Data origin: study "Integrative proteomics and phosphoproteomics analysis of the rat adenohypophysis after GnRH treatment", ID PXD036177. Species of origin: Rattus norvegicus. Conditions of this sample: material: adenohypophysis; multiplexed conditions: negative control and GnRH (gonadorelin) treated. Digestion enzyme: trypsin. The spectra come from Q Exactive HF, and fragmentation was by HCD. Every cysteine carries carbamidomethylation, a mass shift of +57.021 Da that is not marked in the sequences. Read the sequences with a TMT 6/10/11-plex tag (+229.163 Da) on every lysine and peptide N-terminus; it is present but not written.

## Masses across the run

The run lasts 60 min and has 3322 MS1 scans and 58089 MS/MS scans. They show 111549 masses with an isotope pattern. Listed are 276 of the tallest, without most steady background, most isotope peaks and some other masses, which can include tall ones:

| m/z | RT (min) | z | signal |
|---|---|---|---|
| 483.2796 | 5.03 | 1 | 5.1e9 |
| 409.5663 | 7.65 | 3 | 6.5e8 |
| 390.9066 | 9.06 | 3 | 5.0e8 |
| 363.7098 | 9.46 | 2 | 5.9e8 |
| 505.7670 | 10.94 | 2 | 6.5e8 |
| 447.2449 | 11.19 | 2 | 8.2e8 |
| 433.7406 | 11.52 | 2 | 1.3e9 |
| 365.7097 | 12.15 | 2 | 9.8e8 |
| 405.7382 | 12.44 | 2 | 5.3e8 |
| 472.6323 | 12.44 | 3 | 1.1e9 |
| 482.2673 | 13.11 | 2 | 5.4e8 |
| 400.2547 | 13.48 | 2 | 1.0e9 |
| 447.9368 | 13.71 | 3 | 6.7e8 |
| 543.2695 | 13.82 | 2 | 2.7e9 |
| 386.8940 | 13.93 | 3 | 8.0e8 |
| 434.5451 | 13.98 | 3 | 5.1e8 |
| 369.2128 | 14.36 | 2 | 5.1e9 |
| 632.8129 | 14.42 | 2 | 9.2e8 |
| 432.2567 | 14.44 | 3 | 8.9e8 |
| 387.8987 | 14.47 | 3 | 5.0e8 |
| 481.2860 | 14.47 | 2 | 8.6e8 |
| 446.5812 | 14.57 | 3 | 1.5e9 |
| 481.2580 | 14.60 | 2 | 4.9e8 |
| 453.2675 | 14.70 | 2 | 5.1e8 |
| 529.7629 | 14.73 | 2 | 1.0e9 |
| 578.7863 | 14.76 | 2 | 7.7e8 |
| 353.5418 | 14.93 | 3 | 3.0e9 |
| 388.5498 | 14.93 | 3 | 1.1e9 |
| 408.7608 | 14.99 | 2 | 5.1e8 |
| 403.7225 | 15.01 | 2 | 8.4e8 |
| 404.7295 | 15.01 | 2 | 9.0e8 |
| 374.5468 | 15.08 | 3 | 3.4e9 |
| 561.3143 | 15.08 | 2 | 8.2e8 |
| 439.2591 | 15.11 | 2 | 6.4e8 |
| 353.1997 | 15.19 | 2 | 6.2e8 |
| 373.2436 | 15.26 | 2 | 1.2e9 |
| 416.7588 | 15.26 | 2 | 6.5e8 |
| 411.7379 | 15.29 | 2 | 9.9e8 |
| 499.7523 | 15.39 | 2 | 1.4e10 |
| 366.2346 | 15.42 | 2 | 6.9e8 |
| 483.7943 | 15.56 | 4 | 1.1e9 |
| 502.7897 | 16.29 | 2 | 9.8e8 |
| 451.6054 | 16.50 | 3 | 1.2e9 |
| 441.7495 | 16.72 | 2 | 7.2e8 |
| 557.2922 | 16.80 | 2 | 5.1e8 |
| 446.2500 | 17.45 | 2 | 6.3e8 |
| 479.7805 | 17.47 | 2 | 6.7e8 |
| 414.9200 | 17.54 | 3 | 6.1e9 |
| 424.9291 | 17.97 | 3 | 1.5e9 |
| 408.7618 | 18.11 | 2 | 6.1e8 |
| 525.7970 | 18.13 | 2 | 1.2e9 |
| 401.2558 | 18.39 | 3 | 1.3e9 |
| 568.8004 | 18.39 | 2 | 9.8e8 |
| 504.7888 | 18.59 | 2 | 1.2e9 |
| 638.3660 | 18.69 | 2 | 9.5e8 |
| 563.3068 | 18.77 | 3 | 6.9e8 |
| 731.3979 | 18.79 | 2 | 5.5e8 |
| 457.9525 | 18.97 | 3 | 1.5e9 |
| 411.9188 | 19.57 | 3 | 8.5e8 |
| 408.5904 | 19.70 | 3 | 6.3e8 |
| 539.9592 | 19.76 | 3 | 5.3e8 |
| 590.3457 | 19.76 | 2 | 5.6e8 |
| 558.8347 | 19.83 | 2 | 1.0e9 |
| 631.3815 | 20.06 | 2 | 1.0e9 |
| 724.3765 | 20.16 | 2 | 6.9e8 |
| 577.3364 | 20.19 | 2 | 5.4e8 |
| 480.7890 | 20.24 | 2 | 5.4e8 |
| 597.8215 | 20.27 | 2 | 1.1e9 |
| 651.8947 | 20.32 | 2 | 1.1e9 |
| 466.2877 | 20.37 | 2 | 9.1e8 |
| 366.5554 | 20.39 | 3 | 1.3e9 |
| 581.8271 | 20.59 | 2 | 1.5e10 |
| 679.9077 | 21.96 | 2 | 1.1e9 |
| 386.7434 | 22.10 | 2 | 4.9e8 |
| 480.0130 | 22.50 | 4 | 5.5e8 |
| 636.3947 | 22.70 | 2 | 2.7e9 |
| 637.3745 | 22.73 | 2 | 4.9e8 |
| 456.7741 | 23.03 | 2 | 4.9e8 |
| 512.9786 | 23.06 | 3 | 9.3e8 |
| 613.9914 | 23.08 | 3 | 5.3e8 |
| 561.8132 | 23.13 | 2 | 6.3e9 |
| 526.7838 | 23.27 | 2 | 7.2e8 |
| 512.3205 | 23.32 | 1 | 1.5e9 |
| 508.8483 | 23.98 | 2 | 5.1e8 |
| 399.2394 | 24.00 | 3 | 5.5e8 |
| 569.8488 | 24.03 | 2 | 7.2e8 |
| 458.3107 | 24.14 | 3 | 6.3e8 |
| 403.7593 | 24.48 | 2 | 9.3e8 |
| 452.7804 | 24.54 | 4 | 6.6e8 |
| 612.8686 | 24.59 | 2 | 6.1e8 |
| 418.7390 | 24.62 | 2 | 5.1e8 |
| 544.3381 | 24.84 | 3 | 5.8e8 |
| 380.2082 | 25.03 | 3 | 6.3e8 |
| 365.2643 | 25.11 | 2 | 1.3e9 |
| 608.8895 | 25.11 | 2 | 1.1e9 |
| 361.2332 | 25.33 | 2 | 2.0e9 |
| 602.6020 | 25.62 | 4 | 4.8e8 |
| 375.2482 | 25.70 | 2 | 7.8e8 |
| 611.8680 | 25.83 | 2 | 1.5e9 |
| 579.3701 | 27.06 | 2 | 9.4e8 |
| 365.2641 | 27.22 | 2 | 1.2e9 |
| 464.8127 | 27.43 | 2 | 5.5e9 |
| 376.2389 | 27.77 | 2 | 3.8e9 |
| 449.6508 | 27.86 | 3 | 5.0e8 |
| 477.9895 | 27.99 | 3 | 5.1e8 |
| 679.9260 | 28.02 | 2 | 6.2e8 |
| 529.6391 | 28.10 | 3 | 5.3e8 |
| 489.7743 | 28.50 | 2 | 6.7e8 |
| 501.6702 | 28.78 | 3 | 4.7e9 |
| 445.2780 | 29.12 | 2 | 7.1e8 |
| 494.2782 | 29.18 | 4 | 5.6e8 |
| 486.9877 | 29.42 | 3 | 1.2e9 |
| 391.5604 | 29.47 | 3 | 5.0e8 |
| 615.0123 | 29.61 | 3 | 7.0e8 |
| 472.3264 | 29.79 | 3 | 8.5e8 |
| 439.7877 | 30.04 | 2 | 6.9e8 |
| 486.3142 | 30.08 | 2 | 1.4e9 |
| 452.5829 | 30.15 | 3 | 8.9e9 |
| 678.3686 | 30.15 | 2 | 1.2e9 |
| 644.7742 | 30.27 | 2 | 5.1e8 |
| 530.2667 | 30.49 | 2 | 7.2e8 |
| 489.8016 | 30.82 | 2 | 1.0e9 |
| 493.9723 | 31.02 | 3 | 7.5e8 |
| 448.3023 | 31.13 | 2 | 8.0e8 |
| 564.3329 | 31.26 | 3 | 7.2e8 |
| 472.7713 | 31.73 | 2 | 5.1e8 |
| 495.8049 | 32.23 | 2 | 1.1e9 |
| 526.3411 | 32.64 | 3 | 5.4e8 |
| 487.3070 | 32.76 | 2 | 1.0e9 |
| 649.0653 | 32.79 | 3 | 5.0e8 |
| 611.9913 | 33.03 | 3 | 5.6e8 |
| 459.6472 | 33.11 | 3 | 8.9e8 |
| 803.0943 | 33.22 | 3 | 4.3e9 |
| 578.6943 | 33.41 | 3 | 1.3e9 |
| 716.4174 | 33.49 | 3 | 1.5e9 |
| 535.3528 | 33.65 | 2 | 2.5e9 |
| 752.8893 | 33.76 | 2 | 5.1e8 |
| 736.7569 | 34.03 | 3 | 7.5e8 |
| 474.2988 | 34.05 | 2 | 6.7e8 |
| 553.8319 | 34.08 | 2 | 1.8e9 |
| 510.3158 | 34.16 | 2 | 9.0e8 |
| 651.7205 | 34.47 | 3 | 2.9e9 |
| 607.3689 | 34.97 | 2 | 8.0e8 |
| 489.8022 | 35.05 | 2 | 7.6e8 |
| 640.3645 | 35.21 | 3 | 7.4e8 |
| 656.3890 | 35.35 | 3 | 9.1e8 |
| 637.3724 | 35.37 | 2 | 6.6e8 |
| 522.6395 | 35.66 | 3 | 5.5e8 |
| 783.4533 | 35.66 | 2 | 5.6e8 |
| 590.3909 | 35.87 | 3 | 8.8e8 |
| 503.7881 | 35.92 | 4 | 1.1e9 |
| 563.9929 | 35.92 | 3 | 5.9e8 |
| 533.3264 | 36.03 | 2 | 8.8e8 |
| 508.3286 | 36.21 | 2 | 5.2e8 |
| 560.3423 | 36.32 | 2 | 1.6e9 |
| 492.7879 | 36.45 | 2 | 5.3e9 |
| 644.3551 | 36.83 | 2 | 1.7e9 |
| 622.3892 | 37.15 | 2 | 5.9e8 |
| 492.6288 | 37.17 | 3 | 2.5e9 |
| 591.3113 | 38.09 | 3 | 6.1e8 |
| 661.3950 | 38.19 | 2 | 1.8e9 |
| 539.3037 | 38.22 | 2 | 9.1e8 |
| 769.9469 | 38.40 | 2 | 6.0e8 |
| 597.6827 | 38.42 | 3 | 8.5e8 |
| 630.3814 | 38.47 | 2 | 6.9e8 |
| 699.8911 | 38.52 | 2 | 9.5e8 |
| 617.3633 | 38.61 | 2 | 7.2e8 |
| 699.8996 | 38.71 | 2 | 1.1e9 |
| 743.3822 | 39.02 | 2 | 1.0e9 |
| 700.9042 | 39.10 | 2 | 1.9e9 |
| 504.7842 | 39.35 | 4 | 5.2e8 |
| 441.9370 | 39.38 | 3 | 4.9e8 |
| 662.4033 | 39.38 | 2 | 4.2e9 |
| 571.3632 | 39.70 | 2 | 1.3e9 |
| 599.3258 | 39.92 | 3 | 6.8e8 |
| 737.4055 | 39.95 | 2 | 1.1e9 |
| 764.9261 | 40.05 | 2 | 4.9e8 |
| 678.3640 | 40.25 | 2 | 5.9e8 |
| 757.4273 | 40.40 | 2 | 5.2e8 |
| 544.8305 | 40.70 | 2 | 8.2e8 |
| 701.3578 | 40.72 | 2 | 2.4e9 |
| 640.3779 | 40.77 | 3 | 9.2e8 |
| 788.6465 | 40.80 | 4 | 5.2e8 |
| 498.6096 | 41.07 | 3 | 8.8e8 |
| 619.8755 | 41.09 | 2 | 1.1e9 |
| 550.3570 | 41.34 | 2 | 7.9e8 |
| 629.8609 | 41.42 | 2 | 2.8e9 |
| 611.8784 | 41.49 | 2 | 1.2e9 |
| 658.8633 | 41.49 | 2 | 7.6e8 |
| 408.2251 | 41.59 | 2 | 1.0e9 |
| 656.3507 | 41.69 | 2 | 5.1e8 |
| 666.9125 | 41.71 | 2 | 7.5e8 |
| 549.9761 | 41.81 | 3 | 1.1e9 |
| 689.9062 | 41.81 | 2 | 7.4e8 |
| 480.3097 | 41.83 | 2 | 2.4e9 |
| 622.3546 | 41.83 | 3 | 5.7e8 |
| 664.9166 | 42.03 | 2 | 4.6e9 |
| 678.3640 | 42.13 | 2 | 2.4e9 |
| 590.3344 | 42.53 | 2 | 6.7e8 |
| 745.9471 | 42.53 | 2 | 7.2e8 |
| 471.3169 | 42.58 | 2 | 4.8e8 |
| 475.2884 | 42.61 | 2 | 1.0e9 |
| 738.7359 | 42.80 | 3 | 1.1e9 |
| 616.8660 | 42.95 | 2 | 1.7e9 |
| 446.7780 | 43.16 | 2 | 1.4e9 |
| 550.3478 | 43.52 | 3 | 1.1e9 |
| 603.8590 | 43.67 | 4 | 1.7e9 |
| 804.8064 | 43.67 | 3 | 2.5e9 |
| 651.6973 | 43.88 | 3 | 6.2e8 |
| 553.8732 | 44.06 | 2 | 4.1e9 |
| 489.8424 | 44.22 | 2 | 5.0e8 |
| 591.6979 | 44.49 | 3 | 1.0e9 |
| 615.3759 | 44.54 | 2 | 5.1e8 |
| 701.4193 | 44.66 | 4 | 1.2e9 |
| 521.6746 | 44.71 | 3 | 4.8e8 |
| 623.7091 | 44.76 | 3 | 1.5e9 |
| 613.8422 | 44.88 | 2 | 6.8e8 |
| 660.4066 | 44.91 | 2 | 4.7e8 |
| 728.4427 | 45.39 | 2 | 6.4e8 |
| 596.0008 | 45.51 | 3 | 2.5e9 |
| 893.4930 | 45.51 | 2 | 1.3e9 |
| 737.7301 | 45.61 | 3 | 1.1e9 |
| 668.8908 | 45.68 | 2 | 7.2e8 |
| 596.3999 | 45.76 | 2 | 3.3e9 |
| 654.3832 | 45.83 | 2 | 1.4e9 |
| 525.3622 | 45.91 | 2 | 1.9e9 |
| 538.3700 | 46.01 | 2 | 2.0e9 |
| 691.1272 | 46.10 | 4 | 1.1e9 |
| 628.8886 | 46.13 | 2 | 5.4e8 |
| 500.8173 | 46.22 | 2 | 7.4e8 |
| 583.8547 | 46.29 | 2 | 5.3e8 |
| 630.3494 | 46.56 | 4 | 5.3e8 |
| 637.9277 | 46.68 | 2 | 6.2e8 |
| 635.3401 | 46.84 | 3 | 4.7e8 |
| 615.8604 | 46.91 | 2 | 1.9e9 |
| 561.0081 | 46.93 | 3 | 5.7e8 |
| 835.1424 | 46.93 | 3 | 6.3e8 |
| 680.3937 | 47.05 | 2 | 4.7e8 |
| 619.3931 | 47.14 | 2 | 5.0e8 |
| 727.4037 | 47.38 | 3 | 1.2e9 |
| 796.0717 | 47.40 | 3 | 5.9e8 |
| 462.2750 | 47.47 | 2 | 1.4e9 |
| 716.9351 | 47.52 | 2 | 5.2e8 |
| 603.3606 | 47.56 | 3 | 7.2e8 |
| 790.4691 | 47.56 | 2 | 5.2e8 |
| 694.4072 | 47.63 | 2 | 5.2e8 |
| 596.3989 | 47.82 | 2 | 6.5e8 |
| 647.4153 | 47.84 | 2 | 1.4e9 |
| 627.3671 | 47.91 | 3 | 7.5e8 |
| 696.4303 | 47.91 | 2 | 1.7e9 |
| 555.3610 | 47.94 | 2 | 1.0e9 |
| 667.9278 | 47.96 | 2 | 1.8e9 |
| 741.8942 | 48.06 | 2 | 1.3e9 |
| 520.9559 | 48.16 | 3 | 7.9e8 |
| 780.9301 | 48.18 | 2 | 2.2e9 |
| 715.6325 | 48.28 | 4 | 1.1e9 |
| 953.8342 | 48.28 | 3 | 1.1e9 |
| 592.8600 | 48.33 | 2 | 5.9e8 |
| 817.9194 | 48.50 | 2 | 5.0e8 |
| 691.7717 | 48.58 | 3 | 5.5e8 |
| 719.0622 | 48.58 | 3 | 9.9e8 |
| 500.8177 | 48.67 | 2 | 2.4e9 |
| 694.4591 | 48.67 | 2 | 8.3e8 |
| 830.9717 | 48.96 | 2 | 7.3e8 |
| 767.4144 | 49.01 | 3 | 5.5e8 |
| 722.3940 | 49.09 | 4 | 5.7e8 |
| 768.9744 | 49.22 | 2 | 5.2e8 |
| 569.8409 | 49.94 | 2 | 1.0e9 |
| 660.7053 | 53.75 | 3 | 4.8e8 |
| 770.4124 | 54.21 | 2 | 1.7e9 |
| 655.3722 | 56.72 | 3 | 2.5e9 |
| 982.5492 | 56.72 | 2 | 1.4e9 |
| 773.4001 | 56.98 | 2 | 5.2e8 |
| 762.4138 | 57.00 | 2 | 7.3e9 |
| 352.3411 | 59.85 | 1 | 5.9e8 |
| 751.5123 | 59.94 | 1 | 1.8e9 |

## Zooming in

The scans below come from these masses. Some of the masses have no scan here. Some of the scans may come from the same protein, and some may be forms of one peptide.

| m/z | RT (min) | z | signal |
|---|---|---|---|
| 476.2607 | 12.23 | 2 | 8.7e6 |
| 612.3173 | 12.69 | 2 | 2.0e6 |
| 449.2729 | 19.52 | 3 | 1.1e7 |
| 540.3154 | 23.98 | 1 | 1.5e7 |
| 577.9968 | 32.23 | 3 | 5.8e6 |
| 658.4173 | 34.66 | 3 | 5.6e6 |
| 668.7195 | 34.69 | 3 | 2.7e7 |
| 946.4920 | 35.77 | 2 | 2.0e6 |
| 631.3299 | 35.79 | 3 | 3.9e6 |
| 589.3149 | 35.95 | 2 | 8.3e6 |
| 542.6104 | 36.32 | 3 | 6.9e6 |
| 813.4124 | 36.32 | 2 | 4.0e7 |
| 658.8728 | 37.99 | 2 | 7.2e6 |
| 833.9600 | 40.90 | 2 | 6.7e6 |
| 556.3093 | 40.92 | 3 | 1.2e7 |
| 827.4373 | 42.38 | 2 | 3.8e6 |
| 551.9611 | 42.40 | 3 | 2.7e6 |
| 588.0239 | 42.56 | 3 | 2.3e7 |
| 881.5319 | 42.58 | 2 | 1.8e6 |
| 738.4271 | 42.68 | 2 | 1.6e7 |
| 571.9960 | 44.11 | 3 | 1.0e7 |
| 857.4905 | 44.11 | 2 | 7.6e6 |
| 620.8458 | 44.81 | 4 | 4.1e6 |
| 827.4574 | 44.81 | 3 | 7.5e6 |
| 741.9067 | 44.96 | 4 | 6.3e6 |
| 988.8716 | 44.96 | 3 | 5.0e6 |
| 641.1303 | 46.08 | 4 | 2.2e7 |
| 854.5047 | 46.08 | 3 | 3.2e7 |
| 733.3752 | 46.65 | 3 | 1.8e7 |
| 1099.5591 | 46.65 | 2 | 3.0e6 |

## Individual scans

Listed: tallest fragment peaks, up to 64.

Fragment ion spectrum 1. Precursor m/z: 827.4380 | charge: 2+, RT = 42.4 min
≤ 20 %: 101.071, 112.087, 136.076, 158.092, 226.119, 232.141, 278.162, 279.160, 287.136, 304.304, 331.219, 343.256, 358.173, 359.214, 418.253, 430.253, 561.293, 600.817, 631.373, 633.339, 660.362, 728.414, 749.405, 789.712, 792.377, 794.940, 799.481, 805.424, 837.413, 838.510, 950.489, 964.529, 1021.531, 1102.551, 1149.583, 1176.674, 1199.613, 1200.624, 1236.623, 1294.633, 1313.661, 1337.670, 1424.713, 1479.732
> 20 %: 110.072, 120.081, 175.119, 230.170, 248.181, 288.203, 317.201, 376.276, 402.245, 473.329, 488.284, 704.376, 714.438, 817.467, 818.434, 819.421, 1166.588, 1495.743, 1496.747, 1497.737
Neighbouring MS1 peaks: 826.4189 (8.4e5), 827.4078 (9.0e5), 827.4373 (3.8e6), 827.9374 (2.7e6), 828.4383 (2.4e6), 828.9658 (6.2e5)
Annotation:
175.119 → y1 +R
488.284 → y4 +LAE
837.413 → y7 +FSD
950.489 → y8 +L
1021.531 → y9 +A
1149.583 → y10 +Q
1236.623 → y11 +S
1337.670 → y12 +T
317.201 → b1 +S
418.253 → b2 +T
633.339 → b4 +SQ
704.376 → b5 +A
817.467 → b6 +L
964.529 → b7 +F
1166.588 → b9 +SD
158.092 → y1-NH3
287.136 → y2-NH3
358.173 → y3-NH3
818.434 → precursor-H2O^2+
101.071 → Q immonium
112.087 → R-NH3 immonium
120.081 → F immonium
230.170 → whole tag
Rank 1: STSQALFSDLAER
Match confidence: confident
Protein: Calcium uptake protein 3, mitochondrial (Micu3, A0A8I6A2H6)

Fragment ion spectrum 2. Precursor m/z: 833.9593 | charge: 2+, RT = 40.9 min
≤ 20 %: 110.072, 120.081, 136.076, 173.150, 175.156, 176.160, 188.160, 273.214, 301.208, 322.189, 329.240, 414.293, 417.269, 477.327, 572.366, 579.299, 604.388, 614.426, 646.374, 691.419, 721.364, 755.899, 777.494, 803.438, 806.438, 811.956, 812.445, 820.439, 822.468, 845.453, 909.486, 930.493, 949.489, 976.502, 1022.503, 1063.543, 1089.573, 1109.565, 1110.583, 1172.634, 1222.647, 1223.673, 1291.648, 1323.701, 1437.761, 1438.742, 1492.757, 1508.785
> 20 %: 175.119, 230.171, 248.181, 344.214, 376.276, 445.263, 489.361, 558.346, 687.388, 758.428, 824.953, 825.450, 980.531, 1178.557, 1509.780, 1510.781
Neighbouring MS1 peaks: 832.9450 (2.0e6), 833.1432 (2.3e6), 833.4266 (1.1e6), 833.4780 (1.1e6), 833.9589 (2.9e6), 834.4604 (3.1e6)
Annotation:
376.276 → y1 +K
489.361 → y2 +L
604.388 → y3 +D
691.419 → y4 +S
822.468 → y5 +M
909.486 → y6 +S
980.531 → y7 +A
1109.565 → y8 +E
1222.647 → y9 +L
1323.701 → y10 +T
344.214 → b1 +N
445.263 → b2 +T
558.346 → b3 +L
687.388 → b4 +E
758.428 → b5 +A
845.453 → b6 +S
976.502 → b7 +M
1063.543 → b8 +S
1178.557 → b9 +D
1291.648 → b10 +L
417.269 → a2
824.953 → precursor-H2O^2+
825.450 → precursor-NH3^2+
230.171 → whole tag
Rank 1: NTLEASMSDLK
Match confidence: confident
Protein: Scaffold attachment factor B2 (Safb2, A0A8I6AJV7)

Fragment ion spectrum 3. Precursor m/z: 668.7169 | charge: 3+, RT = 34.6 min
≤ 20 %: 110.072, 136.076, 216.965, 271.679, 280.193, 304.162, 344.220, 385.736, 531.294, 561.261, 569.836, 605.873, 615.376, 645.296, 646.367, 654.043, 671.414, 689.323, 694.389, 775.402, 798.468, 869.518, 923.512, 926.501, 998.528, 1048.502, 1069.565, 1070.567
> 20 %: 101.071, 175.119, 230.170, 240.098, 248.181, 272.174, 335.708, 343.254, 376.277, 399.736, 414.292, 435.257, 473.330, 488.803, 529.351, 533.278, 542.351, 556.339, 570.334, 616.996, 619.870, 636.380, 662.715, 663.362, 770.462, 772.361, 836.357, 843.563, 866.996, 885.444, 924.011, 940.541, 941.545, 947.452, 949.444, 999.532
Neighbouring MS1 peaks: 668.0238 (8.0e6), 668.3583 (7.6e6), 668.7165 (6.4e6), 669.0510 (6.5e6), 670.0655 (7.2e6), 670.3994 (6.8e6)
Annotation:
175.119 → y1 +R
272.174 → y2 +P
843.563 → y5 +TLK
529.351 → y7^2+ +TI
615.376 → y9^2+ +GD
533.278 → b3 +SSE
646.367 → b4 +L
775.402 → b5 +E
947.452 → b7 +GD
1048.502 → b8 +T
866.996 → b12^2+
662.715 → precursor-H2O^3+
230.170 → whole tag
Rank 1: SSELEGDTITLKPR
Match confidence: confident
Protein: Serine/threonine-protein kinase MARK2 (Mark2, O08679)

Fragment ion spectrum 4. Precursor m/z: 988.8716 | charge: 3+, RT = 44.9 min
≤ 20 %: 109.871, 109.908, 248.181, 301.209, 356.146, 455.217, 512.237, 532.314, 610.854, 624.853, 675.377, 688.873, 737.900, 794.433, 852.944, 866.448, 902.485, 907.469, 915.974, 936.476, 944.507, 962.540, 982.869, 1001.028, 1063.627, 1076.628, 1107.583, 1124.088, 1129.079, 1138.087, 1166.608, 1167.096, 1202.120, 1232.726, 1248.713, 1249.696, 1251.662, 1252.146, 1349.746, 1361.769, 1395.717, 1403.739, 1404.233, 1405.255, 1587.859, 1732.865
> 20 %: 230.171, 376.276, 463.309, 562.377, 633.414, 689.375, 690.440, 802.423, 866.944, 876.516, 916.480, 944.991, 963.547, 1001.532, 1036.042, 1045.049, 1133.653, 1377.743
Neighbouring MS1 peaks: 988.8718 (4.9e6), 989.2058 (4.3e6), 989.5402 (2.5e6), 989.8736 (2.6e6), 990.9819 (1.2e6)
Annotation:
376.276 → y1 +K
463.309 → y2 +S
562.377 → y3 +V
633.414 → y4 +A
690.440 → y5 +G
876.516 → y6 +W
963.547 → y7 +S
1076.628 → y8 +I
1133.653 → y9 +G
1232.726 → y10 +V
1361.769 → y11 +E
1587.859 → y13 +PE
794.433 → y13^2+
301.209 → b1 +A
1063.627 → b5
532.314 → b5^2+
624.853 → b7^2+ +GQ
1377.743 → b8 +E
689.375 → b8^2+
737.900 → b9^2+ +P
802.423 → b10^2+ +E
866.944 → b11^2+ +E
916.480 → b12^2+ +V
944.991 → b13^2+ +G
1001.532 → b14^2+ +I
1045.049 → b15^2+ +S
1138.087 → b16^2+ +W
1166.608 → b17^2+ +G
1202.120 → b18^2+ +A
1251.662 → b19^2+ +V
907.469 → b12-H2O^2+
936.476 → b13-NH3^2+
1036.042 → b15-H2O^2+
1129.079 → b16-H2O^2+
1349.746 → a8
982.869 → precursor-H2O^3+
356.146 → internal EPE
455.217 → internal PEEV
512.237 → internal PEEVG
230.171 → whole tag
Rank 1: AFKEEGQEPEEVGISWGAVSK
Match confidence: confident
Protein: Scaffold attachment factor B2 (Safb2, A0A8I6AJV7)

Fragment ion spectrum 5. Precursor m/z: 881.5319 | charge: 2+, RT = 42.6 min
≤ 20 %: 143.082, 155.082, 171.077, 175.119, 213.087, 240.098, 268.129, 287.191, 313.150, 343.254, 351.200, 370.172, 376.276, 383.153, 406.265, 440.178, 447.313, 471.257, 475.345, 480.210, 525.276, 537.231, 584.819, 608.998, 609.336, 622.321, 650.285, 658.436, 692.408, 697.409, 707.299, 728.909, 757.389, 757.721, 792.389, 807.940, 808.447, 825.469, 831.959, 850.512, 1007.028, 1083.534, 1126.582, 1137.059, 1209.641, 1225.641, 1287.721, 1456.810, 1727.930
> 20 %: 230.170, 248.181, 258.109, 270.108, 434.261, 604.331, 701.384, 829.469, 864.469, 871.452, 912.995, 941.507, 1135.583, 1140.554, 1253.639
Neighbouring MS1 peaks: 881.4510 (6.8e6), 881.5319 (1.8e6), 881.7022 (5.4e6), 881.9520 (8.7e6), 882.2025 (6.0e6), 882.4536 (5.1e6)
Annotation:
376.276 → y1 +K
475.345 → y2 +V
343.254 → b1 +I
658.436 → b4 +TLT
1287.721 → b9
230.170 → whole tag
Rank 1: ITLTHTLYDVK
Match confidence: fairly confident
Protein: Kinesin family member 13B (Kif13b, A0ABK0LK29)

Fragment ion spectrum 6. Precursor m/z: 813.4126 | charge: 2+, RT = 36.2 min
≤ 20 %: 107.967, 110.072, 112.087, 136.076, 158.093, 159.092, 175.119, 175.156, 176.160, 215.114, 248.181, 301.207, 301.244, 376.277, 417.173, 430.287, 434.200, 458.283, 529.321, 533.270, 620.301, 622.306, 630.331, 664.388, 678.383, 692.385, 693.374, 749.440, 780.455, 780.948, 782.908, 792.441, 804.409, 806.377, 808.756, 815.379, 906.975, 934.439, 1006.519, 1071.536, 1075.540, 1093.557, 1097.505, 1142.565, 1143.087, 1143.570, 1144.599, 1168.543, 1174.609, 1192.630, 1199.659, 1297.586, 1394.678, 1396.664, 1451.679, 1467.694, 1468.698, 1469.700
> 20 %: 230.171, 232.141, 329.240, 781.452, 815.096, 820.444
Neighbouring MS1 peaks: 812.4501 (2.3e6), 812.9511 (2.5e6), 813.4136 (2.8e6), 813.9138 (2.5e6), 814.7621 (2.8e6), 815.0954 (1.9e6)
Annotation:
175.119 → y1 +R
232.141 → y2 +G
434.200 → y4 +SD
533.270 → y5 +V
620.301 → y6 +S
806.377 → y7 +W
934.439 → y8 +Q
1097.505 → y9 +Y
1168.543 → y10 +A
1297.586 → y11 +E
329.240 → b1 +V
458.283 → b2 +E
529.321 → b3 +A
692.385 → b4 +Y
820.444 → b5 +Q
1006.519 → b6 +W
1093.557 → b7 +S
1192.630 → b8 +V
1394.678 → b10 +SD
158.093 → y1-NH3
215.114 → y2-NH3
417.173 → y4-NH3
1075.540 → b7-H2O
1174.609 → b8-H2O
301.244 → a1
430.287 → a2
664.388 → a4
804.409 → precursor-H2O^2+
112.087 → R-NH3 immonium
136.076 → Y immonium
159.092 → W immonium
230.171 → whole tag
Rank 1: VEAYQWSVSDGR
Match confidence: confident
Protein: Phospholipase A-2-activating protein (Plaa, P54319)

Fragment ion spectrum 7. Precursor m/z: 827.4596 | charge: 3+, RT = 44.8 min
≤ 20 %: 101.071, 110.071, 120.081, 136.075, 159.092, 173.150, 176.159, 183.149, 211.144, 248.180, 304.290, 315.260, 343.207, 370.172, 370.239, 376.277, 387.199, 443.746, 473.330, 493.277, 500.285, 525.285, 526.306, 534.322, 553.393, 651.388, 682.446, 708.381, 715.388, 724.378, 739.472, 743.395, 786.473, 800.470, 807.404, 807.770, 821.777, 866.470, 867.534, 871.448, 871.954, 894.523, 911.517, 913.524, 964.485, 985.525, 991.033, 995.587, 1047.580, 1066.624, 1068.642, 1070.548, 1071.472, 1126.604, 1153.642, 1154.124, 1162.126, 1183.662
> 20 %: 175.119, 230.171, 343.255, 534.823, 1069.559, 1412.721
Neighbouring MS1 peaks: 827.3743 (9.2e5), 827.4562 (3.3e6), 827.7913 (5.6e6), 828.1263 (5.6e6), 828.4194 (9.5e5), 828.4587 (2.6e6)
Annotation:
175.119 → y1 +R
387.199 → y3 +PD
500.285 → y4 +I
1068.642 → y7 +PNK
534.823 → y7^2+
1183.662 → y8 +D
743.395 → y11^2+ +ACA
871.448 → y13^2+ +QQ
964.485 → y14^2+ +W
1069.559 → y16^2+ +PL
343.255 → b1 +L
553.393 → b3 +PL
739.472 → b4 +W
867.534 → b5 +Q
995.587 → b6 +Q
1066.624 → b7 +A
1412.721 → b10 +CAD
991.033 → b13^2+ +PNK
1047.580 → b14^2+ +I
1153.642 → b16^2+ +PD
370.172 → y3-NH3
526.306 → y7-NH3^2+
315.260 → a1
821.777 → precursor-NH3^3+
183.149 → internal PL-CO
211.144 → internal PL
525.285 → internal PLWQ
682.446 → internal PNKI
724.378 → internal PLWQQA
894.523 → internal PNKIPD
101.071 → Q immonium
159.092 → W immonium
230.171 → whole tag
871.954 → y13^2+ isotope
Rank 1: LPLWQQACADPNKIPDR
Match confidence: confident
Protein: BAR/IMD domain-containing adapter protein 2 (Baiap2, Q6GMN2)

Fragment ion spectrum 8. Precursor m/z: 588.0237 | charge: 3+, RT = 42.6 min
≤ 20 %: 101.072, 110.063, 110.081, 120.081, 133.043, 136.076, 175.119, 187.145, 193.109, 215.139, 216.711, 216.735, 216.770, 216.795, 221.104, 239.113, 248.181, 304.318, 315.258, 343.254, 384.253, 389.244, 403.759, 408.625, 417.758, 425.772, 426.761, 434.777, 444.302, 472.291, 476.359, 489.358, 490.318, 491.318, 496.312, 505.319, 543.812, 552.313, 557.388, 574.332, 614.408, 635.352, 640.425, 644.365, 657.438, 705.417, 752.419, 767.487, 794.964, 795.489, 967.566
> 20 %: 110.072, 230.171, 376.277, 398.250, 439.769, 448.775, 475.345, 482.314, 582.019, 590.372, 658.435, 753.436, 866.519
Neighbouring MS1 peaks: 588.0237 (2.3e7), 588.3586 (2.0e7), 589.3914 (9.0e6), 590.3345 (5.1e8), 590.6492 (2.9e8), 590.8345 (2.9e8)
Same neutral mass as scan 5, in a different charge state and at about the same time. Shared peaks include that scan's b1, b4, y1 and y2.
Annotation:
376.277 → y1 +K
475.345 → y2 +V
590.372 → y3 +D
753.436 → y4 +Y
866.519 → y5 +L
967.566 → y6 +T
343.254 → b1 +I
444.302 → b2 +T
557.388 → b3 +L
658.435 → b4 +T
795.489 → b5 +H
398.250 → b5^2+
448.775 → b6^2+ +T
505.319 → b7^2+ +L
644.365 → b9^2+ +YD
543.812 → y7-H2O^2+
640.425 → b4-H2O
389.244 → b5-H2O^2+
439.769 → b6-H2O^2+
496.312 → b7-H2O^2+
635.352 → b9-H2O^2+
315.258 → a1
582.019 → precursor-H2O^3+
187.145 → internal TL-CO
215.139 → internal TL
221.104 → internal TH-H2O
239.113 → internal TH
110.072 → H immonium
136.076 → Y immonium
230.171 → whole tag
Rank 1: ITLTHTLYDVK
Match confidence: confident
Protein: Kinesin family member 13B (Kif13b, A0ABK0LK29)

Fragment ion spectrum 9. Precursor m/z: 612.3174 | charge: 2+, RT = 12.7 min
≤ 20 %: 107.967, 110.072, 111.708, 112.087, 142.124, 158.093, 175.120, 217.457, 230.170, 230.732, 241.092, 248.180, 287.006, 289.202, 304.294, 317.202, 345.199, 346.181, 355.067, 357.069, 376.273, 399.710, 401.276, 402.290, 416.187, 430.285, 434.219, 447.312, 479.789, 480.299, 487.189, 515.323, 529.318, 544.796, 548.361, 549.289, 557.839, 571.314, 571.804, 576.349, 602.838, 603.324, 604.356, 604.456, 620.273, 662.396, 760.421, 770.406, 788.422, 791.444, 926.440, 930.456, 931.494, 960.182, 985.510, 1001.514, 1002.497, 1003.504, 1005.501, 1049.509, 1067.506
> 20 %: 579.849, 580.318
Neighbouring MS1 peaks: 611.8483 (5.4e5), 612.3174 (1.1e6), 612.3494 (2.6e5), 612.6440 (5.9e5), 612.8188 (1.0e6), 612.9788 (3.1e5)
Annotation:
175.120 → y1 +R
620.273 → y5
317.202 → b1 +S
430.285 → b2 +I
604.356 → b4 +SS
788.422 → b6 +PS
1049.509 → b8 +M(ox)N
158.093 → y1-NH3
985.510 → b8-CH4SO
289.202 → a1
402.290 → a2
580.318 → precursor-CH4SO^2+
112.087 → R-NH3 immonium
230.170 → whole tag
Rank 1: SISSPSM(ox)NR
Match confidence: fairly confident
Protein: Kinesin family member 13B (Kif13b, A0ABK0LK29)

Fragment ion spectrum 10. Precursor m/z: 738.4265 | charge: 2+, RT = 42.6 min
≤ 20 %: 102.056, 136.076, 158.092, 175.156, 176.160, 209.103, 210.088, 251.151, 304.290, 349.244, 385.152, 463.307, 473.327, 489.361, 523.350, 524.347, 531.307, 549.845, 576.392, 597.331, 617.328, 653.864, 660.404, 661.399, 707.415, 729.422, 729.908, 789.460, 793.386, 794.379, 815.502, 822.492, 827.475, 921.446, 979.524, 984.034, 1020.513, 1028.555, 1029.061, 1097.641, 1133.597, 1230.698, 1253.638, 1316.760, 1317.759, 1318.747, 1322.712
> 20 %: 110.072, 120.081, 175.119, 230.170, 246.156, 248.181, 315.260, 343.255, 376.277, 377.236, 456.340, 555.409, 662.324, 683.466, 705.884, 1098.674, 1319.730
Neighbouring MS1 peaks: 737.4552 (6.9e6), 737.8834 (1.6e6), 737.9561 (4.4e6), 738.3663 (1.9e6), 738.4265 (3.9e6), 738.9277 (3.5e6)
Annotation:
175.119 → y1 +R
246.156 → y2 +A
793.386 → y7
921.446 → y8 +Q
1020.513 → y9 +V
1133.597 → y10 +L
343.255 → b1 +I
456.340 → b2 +L
555.409 → b3 +V
683.466 → b4 +Q
1230.698 → b9
158.092 → y1-NH3
315.260 → a1
729.422 → precursor-H2O^2+
729.908 → precursor-NH3^2+
120.081 → F immonium
230.170 → whole tag
Rank 1: ILVQPTFSDAR
Match confidence: confident
Protein: Kinesin family member 13B (Kif13b, A0ABK0LK29)

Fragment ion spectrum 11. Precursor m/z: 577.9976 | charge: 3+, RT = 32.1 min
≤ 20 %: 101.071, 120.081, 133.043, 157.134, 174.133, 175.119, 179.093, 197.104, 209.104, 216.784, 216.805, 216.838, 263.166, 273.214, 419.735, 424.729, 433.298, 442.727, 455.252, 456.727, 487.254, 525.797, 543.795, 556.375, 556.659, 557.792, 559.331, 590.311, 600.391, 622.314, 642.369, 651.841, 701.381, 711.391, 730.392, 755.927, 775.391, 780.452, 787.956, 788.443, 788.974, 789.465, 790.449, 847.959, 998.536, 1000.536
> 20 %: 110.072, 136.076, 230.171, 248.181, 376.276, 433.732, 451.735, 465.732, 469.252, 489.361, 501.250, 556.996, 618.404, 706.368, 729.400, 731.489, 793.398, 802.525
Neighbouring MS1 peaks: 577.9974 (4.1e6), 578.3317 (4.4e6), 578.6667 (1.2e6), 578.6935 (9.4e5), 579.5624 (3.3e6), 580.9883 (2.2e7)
Annotation:
376.276 → y1 +K
489.361 → y2 +L
618.404 → y3 +E
731.489 → y4 +I
802.525 → y5 +A
559.331 → b3 +ESL
706.368 → b4 +M(ox)
793.398 → b5 +S
465.732 → b6^2+ +H
501.250 → b7^2+ +A
557.792 → b8^2+ +I
622.314 → b9^2+ +E
600.391 → y3-H2O
642.369 → b4-CH4SO
729.400 → b5-CH4SO
775.391 → b5-H2O
456.727 → b6-H2O^2+
209.104 → internal HA
110.072 → H immonium
230.171 → whole tag
Rank 1: ESLM(ox)SHAIELK
Match confidence: confident
Protein: Phospholipase A-2-activating protein (Plaa, P54319)

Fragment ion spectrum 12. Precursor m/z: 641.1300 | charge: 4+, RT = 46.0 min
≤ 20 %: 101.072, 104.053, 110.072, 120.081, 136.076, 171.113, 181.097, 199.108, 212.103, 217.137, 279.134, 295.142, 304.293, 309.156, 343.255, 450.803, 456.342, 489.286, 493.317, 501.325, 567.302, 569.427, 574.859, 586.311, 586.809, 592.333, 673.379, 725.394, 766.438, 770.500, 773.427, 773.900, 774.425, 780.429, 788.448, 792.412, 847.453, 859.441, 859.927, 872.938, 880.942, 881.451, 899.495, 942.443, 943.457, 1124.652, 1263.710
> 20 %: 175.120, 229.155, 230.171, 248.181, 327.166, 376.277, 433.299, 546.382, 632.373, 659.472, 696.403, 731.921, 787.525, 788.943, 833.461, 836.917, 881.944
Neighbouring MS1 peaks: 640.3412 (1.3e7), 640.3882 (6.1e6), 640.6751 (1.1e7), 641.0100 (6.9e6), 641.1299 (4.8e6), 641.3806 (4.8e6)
Annotation:
376.277 → y1 +K
433.299 → y2 +G
546.382 → y3 +L
659.472 → y4 +I
787.525 → y5 +Q
493.317 → y7^2+ +PT
450.803 → b4^2+
501.325 → b5^2+ +T
574.859 → b6^2+ +F
632.373 → b7^2+ +D
696.403 → b8^2+ +Q
731.921 → b9^2+ +A
788.943 → b10^2+ +N
770.500 → y5-NH3
780.429 → b10-NH3^2+
171.113 → internal LG
181.097 → internal PT-H2O
199.108 → internal PT
212.103 → internal NP
309.156 → internal PTQ-H2O
327.166 → internal PTQ
101.072 → Q immonium
120.081 → F immonium
230.171 → whole tag
Rank 1: KEALTFDQANPTQILGK
Match confidence: confident
Protein: Phospholipase A-2-activating protein (Plaa, P54319)

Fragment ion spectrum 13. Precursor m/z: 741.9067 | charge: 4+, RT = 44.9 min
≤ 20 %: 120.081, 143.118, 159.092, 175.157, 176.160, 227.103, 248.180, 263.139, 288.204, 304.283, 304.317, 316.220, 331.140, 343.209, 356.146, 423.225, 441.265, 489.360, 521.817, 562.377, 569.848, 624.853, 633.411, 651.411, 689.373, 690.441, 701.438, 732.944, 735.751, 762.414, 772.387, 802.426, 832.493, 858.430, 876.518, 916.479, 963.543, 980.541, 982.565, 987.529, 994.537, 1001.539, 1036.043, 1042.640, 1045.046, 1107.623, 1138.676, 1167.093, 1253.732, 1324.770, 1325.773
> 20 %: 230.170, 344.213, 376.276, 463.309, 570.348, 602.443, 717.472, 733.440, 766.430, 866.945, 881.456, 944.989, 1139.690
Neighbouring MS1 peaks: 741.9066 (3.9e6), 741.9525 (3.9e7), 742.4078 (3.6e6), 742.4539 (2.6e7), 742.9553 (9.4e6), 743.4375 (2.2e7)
The same neutral mass as scan 4, in a different charge state and at about the same time. The peaks in common include that scan's b15^2+, y1, y2, y3, y4, y5, y6 and y7.
Annotation:
376.276 → y1 +K
463.309 → y2 +S
562.377 → y3 +V
633.411 → y4 +A
690.441 → y5 +G
876.518 → y6 +W
963.543 → y7 +S
624.853 → b7^2+
689.373 → b8^2+ +E
802.426 → b10^2+ +PE
866.945 → b11^2+ +E
916.479 → b12^2+ +V
944.989 → b13^2+ +G
1001.539 → b14^2+ +I
1045.046 → b15^2+ +S
858.430 → b11-NH3^2+
1036.043 → b15-H2O^2+
331.140 → internal SWG
356.146 → internal EPE
120.081 → F immonium
159.092 → W immonium
230.170 → whole tag
Rank 1: AFKEEGQEPEEVGISWGAVSK
Match confidence: confident
Protein: Scaffold attachment factor B2 (Safb2, A0A8I6AJV7)
Further peaks fit a co-eluting peptide: NPPIDDLIK (2+, m/z 741.95): b2 441.265, y2 489.360, y3 602.443, y4 717.472, b5 766.430, y5 832.493, b6 881.456, b7 994.537, y7 1042.640, b8 1107.623, y8 1139.690

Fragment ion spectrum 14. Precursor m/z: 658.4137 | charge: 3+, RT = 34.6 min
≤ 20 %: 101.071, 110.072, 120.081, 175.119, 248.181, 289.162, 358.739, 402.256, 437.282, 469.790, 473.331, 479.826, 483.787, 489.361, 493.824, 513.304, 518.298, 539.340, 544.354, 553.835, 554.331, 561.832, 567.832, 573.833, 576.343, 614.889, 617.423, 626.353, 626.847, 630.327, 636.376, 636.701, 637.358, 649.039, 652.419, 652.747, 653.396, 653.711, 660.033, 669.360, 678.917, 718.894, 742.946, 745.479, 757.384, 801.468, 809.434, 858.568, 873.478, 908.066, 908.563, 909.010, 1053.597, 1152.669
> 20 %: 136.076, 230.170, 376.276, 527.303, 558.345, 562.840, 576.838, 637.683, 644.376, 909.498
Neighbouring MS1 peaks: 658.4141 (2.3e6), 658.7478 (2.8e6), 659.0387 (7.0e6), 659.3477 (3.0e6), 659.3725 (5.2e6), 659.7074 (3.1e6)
Annotation:
376.276 → y1 +K
489.361 → y2 +I
617.423 → y3 +Q
745.479 → y4 +Q
858.568 → y5 +L
437.282 → b4^2+
493.824 → b5^2+ +L
558.345 → b6^2+ +E
614.889 → b7^2+ +L
678.917 → b8^2+ +Q
742.946 → b9^2+ +Q
652.419 → precursor-H2O^3+
652.747 → precursor-NH3^3+
101.071 → Q immonium
230.170 → whole tag
Rank 1: KTQGLELQQIK
Match confidence: fairly confident
Protein: PX domain-containing protein kinase-like protein (Pxk, Q4FZZ1)

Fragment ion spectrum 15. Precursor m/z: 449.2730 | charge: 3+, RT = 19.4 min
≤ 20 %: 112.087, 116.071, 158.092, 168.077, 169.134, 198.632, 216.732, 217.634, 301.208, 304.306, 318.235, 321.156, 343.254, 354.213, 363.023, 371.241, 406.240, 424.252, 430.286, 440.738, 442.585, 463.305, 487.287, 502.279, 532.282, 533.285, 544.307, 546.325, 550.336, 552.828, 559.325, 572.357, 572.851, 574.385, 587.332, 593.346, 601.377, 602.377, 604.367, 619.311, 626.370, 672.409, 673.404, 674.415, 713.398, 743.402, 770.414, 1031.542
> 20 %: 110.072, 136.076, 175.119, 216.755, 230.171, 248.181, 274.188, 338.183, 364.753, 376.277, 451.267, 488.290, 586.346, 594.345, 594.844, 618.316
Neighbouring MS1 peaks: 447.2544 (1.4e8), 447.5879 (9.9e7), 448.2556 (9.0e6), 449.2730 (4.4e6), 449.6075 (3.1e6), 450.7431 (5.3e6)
Annotation:
175.119 → y1 +R
274.188 → y2 +V
371.241 → y3 +P
364.753 → y4^2+ +K
502.279 → y6^2+ +CD
343.254 → b1 +I
618.316 → b3 +CD
488.290 → b4^2+ +K
586.346 → b6^2+ +PV
158.092 → y1-NH3
354.213 → y3-NH3
673.404 → precursor^2+
112.087 → R-NH3 immonium
230.171 → whole tag
Rank 1: ICDKPVR
Match confidence: confident
Protein: Kinesin family member 13B (Kif13b, A0ABK0LK29)

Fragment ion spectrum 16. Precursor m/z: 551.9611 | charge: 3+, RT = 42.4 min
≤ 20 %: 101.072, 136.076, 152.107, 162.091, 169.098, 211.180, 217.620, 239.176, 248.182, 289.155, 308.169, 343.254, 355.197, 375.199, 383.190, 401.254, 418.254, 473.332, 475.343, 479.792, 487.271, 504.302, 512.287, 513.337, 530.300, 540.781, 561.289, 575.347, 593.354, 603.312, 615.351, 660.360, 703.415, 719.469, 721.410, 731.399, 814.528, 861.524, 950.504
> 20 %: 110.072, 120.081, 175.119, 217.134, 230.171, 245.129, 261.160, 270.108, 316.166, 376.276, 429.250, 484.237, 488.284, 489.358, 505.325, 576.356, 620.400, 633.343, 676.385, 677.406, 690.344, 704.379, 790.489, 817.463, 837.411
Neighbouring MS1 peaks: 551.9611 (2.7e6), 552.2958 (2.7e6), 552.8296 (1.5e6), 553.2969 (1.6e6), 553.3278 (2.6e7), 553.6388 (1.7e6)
Same neutral mass as scan 1, in a different charge state and at about the same time. Shared peaks include scan 1's b2, b4, b5, b6, y1, y4, y7 and y8.
Annotation:
175.119 → y1 +R
375.199 → y3 +AE
488.284 → y4 +L
603.312 → y5 +D
690.344 → y6 +S
837.411 → y7 +F
950.504 → y8 +L
418.254 → b2 +ST
633.343 → b4 +SQ
704.379 → b5 +A
817.463 → b6 +L
487.271 → b3-H2O
676.385 → a5
101.072 → Q immonium
120.081 → F immonium
230.171 → whole tag
Rank 1: STSQALFSDLAER
Match confidence: confident
Protein: Calcium uptake protein 3, mitochondrial (Micu3, A0A8I6A2H6)

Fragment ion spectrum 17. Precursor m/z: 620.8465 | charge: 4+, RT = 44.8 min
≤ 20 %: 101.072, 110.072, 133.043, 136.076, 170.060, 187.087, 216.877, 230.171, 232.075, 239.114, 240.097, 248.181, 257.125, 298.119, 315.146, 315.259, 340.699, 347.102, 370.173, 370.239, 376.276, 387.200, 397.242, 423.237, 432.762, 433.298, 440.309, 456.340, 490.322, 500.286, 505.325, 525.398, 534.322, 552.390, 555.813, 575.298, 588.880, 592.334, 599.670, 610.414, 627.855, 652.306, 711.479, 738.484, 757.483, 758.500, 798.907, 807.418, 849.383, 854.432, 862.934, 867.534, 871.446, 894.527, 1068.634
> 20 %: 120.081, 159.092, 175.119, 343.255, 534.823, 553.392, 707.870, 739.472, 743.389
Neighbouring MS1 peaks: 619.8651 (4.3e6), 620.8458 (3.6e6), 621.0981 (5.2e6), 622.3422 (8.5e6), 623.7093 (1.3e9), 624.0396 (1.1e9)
The same neutral mass as scan 7, at another charge and at about the same time. Recurring here: that scan's b5, y1, y3, y4, y7, y7^2+, y11^2+ and y13^2+.
Annotation:
175.119 → y1 +R
387.200 → y3 +PD
500.286 → y4 +I
1068.634 → y7 +PNK
534.823 → y7^2+
592.334 → y8^2+ +D
627.855 → y9^2+ +A
707.870 → y10^2+ +C
743.389 → y11^2+ +A
807.418 → y12^2+ +Q
871.446 → y13^2+ +Q
343.255 → b1 +L
440.309 → b2 +P
553.392 → b3 +L
739.472 → b4 +W
867.534 → b5 +Q
370.173 → y3-NH3
798.907 → y12-NH3^2+
862.934 → y13-NH3^2+
315.259 → a1
525.398 → a3
711.479 → a4
232.075 → internal AC
257.125 → internal QQ
315.146 → internal WQ
347.102 → internal CAD
894.527 → internal PNKIPD
101.072 → Q immonium
133.043 → C(cam) immonium
159.092 → W immonium
230.171 → whole tag
Rank 1: LPLWQQACADPNKIPDR
Match confidence: confident
Protein: BAR/IMD domain-containing adapter protein 2 (Baiap2, Q6GMN2)

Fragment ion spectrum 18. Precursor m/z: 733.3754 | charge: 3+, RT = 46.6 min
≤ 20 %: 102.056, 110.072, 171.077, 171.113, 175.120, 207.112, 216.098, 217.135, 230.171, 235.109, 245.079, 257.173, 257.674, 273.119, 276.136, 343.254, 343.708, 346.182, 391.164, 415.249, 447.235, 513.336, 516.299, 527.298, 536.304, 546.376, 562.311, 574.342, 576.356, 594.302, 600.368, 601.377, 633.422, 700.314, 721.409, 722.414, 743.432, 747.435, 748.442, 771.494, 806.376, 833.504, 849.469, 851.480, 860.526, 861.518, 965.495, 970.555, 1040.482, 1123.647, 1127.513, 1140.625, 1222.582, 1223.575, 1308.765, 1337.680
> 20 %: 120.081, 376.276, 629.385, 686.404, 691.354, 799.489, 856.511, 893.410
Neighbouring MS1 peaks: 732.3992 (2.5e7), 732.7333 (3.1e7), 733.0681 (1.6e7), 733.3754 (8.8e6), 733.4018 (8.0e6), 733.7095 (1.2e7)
Annotation:
175.120 → y1 +R
346.182 → y4 +GGG
447.235 → y5 +T
594.302 → y6 +F
691.354 → y7 +P
806.376 → y8 +D
893.410 → y9 +S
1040.482 → y10 +F
1127.513 → y11 +S
700.314 → y14^2+ +GNT
415.249 → b2 +GQ
516.299 → b3 +T
629.385 → b4 +L
686.404 → b5 +G
799.489 → b6 +L
856.511 → b7 +G
970.555 → b8 +N
1140.625 → b10-H2O
771.494 → a6
171.113 → internal LG
207.112 → internal SF-CO
216.098 → internal NT
235.109 → internal SF
273.119 → internal GNT
120.081 → F immonium
230.171 → whole tag
Rank 1: GQTLGLGNTSFSDPFTGGGR
Match confidence: confident
Protein: Phospholipase A-2-activating protein (Plaa, P54319)

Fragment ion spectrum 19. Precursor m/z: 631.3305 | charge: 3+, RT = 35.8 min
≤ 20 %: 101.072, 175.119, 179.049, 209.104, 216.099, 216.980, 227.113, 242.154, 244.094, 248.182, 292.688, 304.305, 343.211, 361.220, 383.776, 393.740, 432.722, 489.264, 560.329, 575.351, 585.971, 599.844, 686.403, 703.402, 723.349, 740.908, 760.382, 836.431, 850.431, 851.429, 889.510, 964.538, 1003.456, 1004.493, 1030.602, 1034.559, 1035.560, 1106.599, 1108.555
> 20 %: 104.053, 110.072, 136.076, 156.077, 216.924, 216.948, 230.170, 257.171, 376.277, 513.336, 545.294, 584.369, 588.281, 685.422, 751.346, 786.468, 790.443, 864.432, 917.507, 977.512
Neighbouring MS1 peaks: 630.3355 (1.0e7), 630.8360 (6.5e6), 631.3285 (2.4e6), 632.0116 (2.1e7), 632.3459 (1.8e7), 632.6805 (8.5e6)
Annotation:
175.119 → y1 +R
361.220 → y3 +VS
575.351 → y5 +TL
790.443 → y7 +SQ
889.510 → y8 +V
545.294 → b2 +WE
760.382 → b4 +SQ
343.211 → y3-H2O
101.072 → Q immonium
230.170 → whole tag
Rank 1: WESQQDVSQTLVSR
Match confidence: fairly confident
Protein: Kinesin family member 13B (Kif13b, A0ABK0LK29)
Further peaks fit a co-eluting peptide: EDNYIIMTTAHK (3+, m/z 632.01): y1 376.277, y2 513.336, y3 584.369, b3 588.281, y4 685.422, b4 751.346, y5 786.468, b5 864.432, y6 917.507, b6 977.512, b7 1108.555

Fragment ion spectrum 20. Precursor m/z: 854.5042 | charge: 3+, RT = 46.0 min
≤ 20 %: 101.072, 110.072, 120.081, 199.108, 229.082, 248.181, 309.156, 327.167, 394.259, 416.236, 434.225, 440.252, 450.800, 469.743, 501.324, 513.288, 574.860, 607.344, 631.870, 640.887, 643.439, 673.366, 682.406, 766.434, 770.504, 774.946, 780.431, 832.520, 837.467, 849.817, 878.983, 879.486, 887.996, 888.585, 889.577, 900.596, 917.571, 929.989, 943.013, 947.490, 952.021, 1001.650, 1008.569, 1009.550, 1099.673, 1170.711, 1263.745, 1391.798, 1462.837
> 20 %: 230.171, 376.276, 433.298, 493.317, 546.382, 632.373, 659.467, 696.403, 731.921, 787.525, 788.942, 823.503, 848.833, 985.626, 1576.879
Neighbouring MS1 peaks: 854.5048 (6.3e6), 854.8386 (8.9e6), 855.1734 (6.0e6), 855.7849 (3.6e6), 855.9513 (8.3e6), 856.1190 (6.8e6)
The same neutral mass as scan 12, in a different charge state and at about the same time. Shared peaks include scan 12's b9^2+, b10^2+, y1, y2, y3, y4, y5 and y7^2+.
Annotation:
376.276 → y1 +K
433.298 → y2 +G
546.382 → y3 +L
659.467 → y4 +I
787.525 → y5 +Q
985.626 → y7 +PT
493.317 → y7^2+
1099.673 → y8 +N
1170.711 → y9 +A
394.259 → b3^2+ +KEA
900.596 → b4 +L
450.800 → b4^2+
1001.650 → b5 +T
501.324 → b5^2+
574.860 → b6^2+ +F
1263.745 → b7 +D
632.373 → b7^2+
1391.798 → b8 +Q
696.403 → b8^2+
1462.837 → b9 +A
731.921 → b9^2+
1576.879 → b10 +N
788.942 → b10^2+
837.467 → b11^2+ +P
887.996 → b12^2+ +T
952.021 → b13^2+ +Q
1008.569 → b14^2+ +I
770.504 → y5-NH3
640.887 → y10-H2O^2+
780.431 → b10-NH3^2+
878.983 → b12-H2O^2+
879.486 → b12-NH3^2+
943.013 → b13-H2O^2+
848.833 → precursor-NH3^3+
199.108 → internal PT
309.156 → internal PTQ-H2O
327.167 → internal PTQ
440.252 → internal PTQI
101.072 → Q immonium
120.081 → F immonium
230.171 → whole tag
Rank 1: KEALTFDQANPTQILGK
Match confidence: confident
Protein: Phospholipase A-2-activating protein (Plaa, P54319)

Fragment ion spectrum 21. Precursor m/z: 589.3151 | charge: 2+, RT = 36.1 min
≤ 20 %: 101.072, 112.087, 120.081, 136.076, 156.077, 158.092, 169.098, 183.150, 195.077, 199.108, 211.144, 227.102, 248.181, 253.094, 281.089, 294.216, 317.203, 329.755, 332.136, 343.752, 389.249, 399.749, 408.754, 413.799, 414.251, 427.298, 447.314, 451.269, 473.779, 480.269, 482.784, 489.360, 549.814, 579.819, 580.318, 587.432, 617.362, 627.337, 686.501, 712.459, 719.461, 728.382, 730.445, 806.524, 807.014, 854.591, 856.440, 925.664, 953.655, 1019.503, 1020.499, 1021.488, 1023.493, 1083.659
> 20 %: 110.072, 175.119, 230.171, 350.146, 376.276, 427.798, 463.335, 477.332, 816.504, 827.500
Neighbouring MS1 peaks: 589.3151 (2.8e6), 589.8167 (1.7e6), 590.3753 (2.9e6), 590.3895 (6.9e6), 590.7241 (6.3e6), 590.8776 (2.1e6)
Annotation:
175.119 → y1 +R
317.203 → b1 +S
480.269 → b2 +Y
627.337 → b3 +F
728.382 → b4 +T
856.440 → b5 +Q
158.092 → y1-NH3
580.318 → precursor-H2O^2+
101.072 → Q immonium
112.087 → R-NH3 immonium
120.081 → F immonium
136.076 → Y immonium
230.171 → whole tag
Rank 1: SYFTQFR
Match confidence: fairly confident
Protein: PX domain-containing protein kinase-like protein (Pxk, Q4FZZ1)

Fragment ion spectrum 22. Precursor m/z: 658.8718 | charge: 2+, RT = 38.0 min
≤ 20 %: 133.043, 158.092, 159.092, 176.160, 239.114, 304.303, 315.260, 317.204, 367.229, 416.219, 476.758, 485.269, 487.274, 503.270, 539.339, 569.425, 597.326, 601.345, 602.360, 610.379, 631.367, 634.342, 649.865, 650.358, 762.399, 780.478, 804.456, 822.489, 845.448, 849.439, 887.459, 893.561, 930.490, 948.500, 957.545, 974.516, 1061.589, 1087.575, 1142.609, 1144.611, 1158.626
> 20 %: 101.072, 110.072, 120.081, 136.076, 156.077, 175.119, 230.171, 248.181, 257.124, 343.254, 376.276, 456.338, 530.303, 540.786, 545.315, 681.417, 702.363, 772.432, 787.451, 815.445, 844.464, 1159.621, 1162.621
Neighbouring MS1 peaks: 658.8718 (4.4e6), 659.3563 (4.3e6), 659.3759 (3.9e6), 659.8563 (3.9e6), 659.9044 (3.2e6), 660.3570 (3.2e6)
Annotation:
175.119 → y1 +R
530.303 → y5
772.432 → y7 +LE
887.459 → y8 +D
317.204 → b1 +S
545.315 → b3 +LD
787.451 → b5 +LE
844.464 → b6 +G
957.545 → b7 +L
158.092 → y1-NH3
649.865 → precursor-H2O^2+
650.358 → precursor-NH3^2+
101.072 → Q immonium
230.171 → whole tag
Rank 1: SLDLEGLQGR
Match confidence: confident
Protein: Integrator complex assembly factor BRAT1 (Brat1, D3ZSM9)
Further peaks fit a co-eluting peptide: TNEQIHQLVAAYK (3+, m/z 658.38): y1 376.276, y2 539.339, y3 610.379, y4 681.417, b4 702.363, y5 780.478, b5 815.445

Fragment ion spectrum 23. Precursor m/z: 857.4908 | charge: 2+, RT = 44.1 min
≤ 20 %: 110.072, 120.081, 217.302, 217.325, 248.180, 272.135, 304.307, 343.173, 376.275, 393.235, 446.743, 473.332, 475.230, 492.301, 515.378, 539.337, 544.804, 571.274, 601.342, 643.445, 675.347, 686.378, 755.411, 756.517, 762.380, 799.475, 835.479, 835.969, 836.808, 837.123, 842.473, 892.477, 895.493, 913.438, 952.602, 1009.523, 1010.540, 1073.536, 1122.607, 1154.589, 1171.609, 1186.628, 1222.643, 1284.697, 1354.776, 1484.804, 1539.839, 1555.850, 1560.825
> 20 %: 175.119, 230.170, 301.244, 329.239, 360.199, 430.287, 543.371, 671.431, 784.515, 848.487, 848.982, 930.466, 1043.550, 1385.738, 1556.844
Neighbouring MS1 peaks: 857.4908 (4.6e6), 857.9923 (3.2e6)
Annotation:
175.119 → y1 +R
360.199 → y3 +AN
475.230 → y4 +D
675.347 → y6 +SL
762.380 → y7 +S
930.466 → y9 +PA
1043.550 → y10 +I
1171.609 → y11 +Q
1284.697 → y12 +L
1385.738 → y13 +T
329.239 → b1 +V
430.287 → b2 +T
543.371 → b3 +L
671.431 → b4 +Q
784.515 → b5 +I
952.602 → b7 +PA
1354.776 → b11
272.135 → y2-NH3
343.173 → y3-NH3
913.438 → y9-NH3
1154.589 → y11-NH3
301.244 → a1
515.378 → a3
756.517 → a5
848.487 → precursor-H2O^2+
848.982 → precursor-NH3^2+
571.274 → internal PASSLD
230.170 → whole tag
Rank 1: VTLQIPASSLDANR
Match confidence: confident
Protein: Kinesin family member 13B (Kif13b, A0ABK0LK29)

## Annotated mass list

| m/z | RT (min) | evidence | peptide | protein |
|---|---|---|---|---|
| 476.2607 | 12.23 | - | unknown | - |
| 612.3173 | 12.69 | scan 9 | SISSPSM(ox)NR | Kif13b |
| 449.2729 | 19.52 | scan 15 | ICDKPVR | Kif13b |
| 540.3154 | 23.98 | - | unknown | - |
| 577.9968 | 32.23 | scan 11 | ESLM(ox)SHAIELK | Plaa |
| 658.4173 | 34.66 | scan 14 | KTQGLELQQIK | Pxk |
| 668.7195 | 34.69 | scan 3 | SSELEGDTITLKPR | Mark2 |
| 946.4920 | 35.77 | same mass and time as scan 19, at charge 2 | WESQQDVSQTLVSR | Kif13b |
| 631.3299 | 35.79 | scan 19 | WESQQDVSQTLVSR | Kif13b |
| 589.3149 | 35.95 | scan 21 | SYFTQFR | Pxk |
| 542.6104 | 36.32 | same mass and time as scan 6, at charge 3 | VEAYQWSVSDGR | Plaa |
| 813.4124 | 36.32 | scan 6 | VEAYQWSVSDGR | Plaa |
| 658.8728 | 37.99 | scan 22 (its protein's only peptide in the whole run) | SLDLEGLQGR | Brat1 (rests on one peptide) |
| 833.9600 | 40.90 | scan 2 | NTLEASMSDLK | Safb2 |
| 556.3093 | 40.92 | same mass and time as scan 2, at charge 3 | NTLEASMSDLK | Safb2 |
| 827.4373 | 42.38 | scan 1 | STSQALFSDLAER | Micu3 |
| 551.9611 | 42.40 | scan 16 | STSQALFSDLAER | Micu3 |
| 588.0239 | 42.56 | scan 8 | ITLTHTLYDVK | Kif13b |
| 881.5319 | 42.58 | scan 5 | ITLTHTLYDVK | Kif13b |
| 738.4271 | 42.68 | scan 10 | ILVQPTFSDAR | Kif13b |
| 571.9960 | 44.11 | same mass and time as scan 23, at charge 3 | VTLQIPASSLDANR | Kif13b |
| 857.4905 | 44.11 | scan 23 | VTLQIPASSLDANR | Kif13b |
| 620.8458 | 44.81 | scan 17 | LPLWQQACADPNKIPDR | Baiap2 |
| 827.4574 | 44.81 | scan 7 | LPLWQQACADPNKIPDR | Baiap2 |
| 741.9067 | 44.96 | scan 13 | AFKEEGQEPEEVGISWGAVSK | Safb2 |
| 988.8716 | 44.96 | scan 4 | AFKEEGQEPEEVGISWGAVSK | Safb2 |
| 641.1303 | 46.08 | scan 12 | KEALTFDQANPTQILGK | Plaa |
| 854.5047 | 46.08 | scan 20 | KEALTFDQANPTQILGK | Plaa |
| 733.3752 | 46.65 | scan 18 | GQTLGLGNTSFSDPFTGGGR | Plaa |
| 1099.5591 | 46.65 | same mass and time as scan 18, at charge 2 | GQTLGLGNTSFSDPFTGGGR | Plaa |

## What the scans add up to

- Scans 2, 4 and 13: 2 peptides of Scaffold attachment factor B2 (Safb2, A0A8I6AJV7). These scans cover residues 58-78 and 184-194 of its 992 residues.
- Scans 5, 8, 9, 10, 15, 19 and 23: 6 peptides of Kinesin family member 13B (Kif13b, A0ABK0LK29). These scans cover residues 302-312, 789-802, 1452-1460, 1481-1494, 1560-1570 and 1601-1607 of its 1917 residues.
- Scans 6, 11, 12, 18 and 20: 4 peptides of Phospholipase A-2-activating protein (Plaa, P54319). These scans cover residues 362-373, 457-476, 538-554 and 681-691 of its 795 residues.
- Scans 14 and 21: 2 peptides of PX domain-containing protein kinase-like protein (Pxk, Q4FZZ1). These scans cover residues 256-266 and 319-325 of its 580 residues.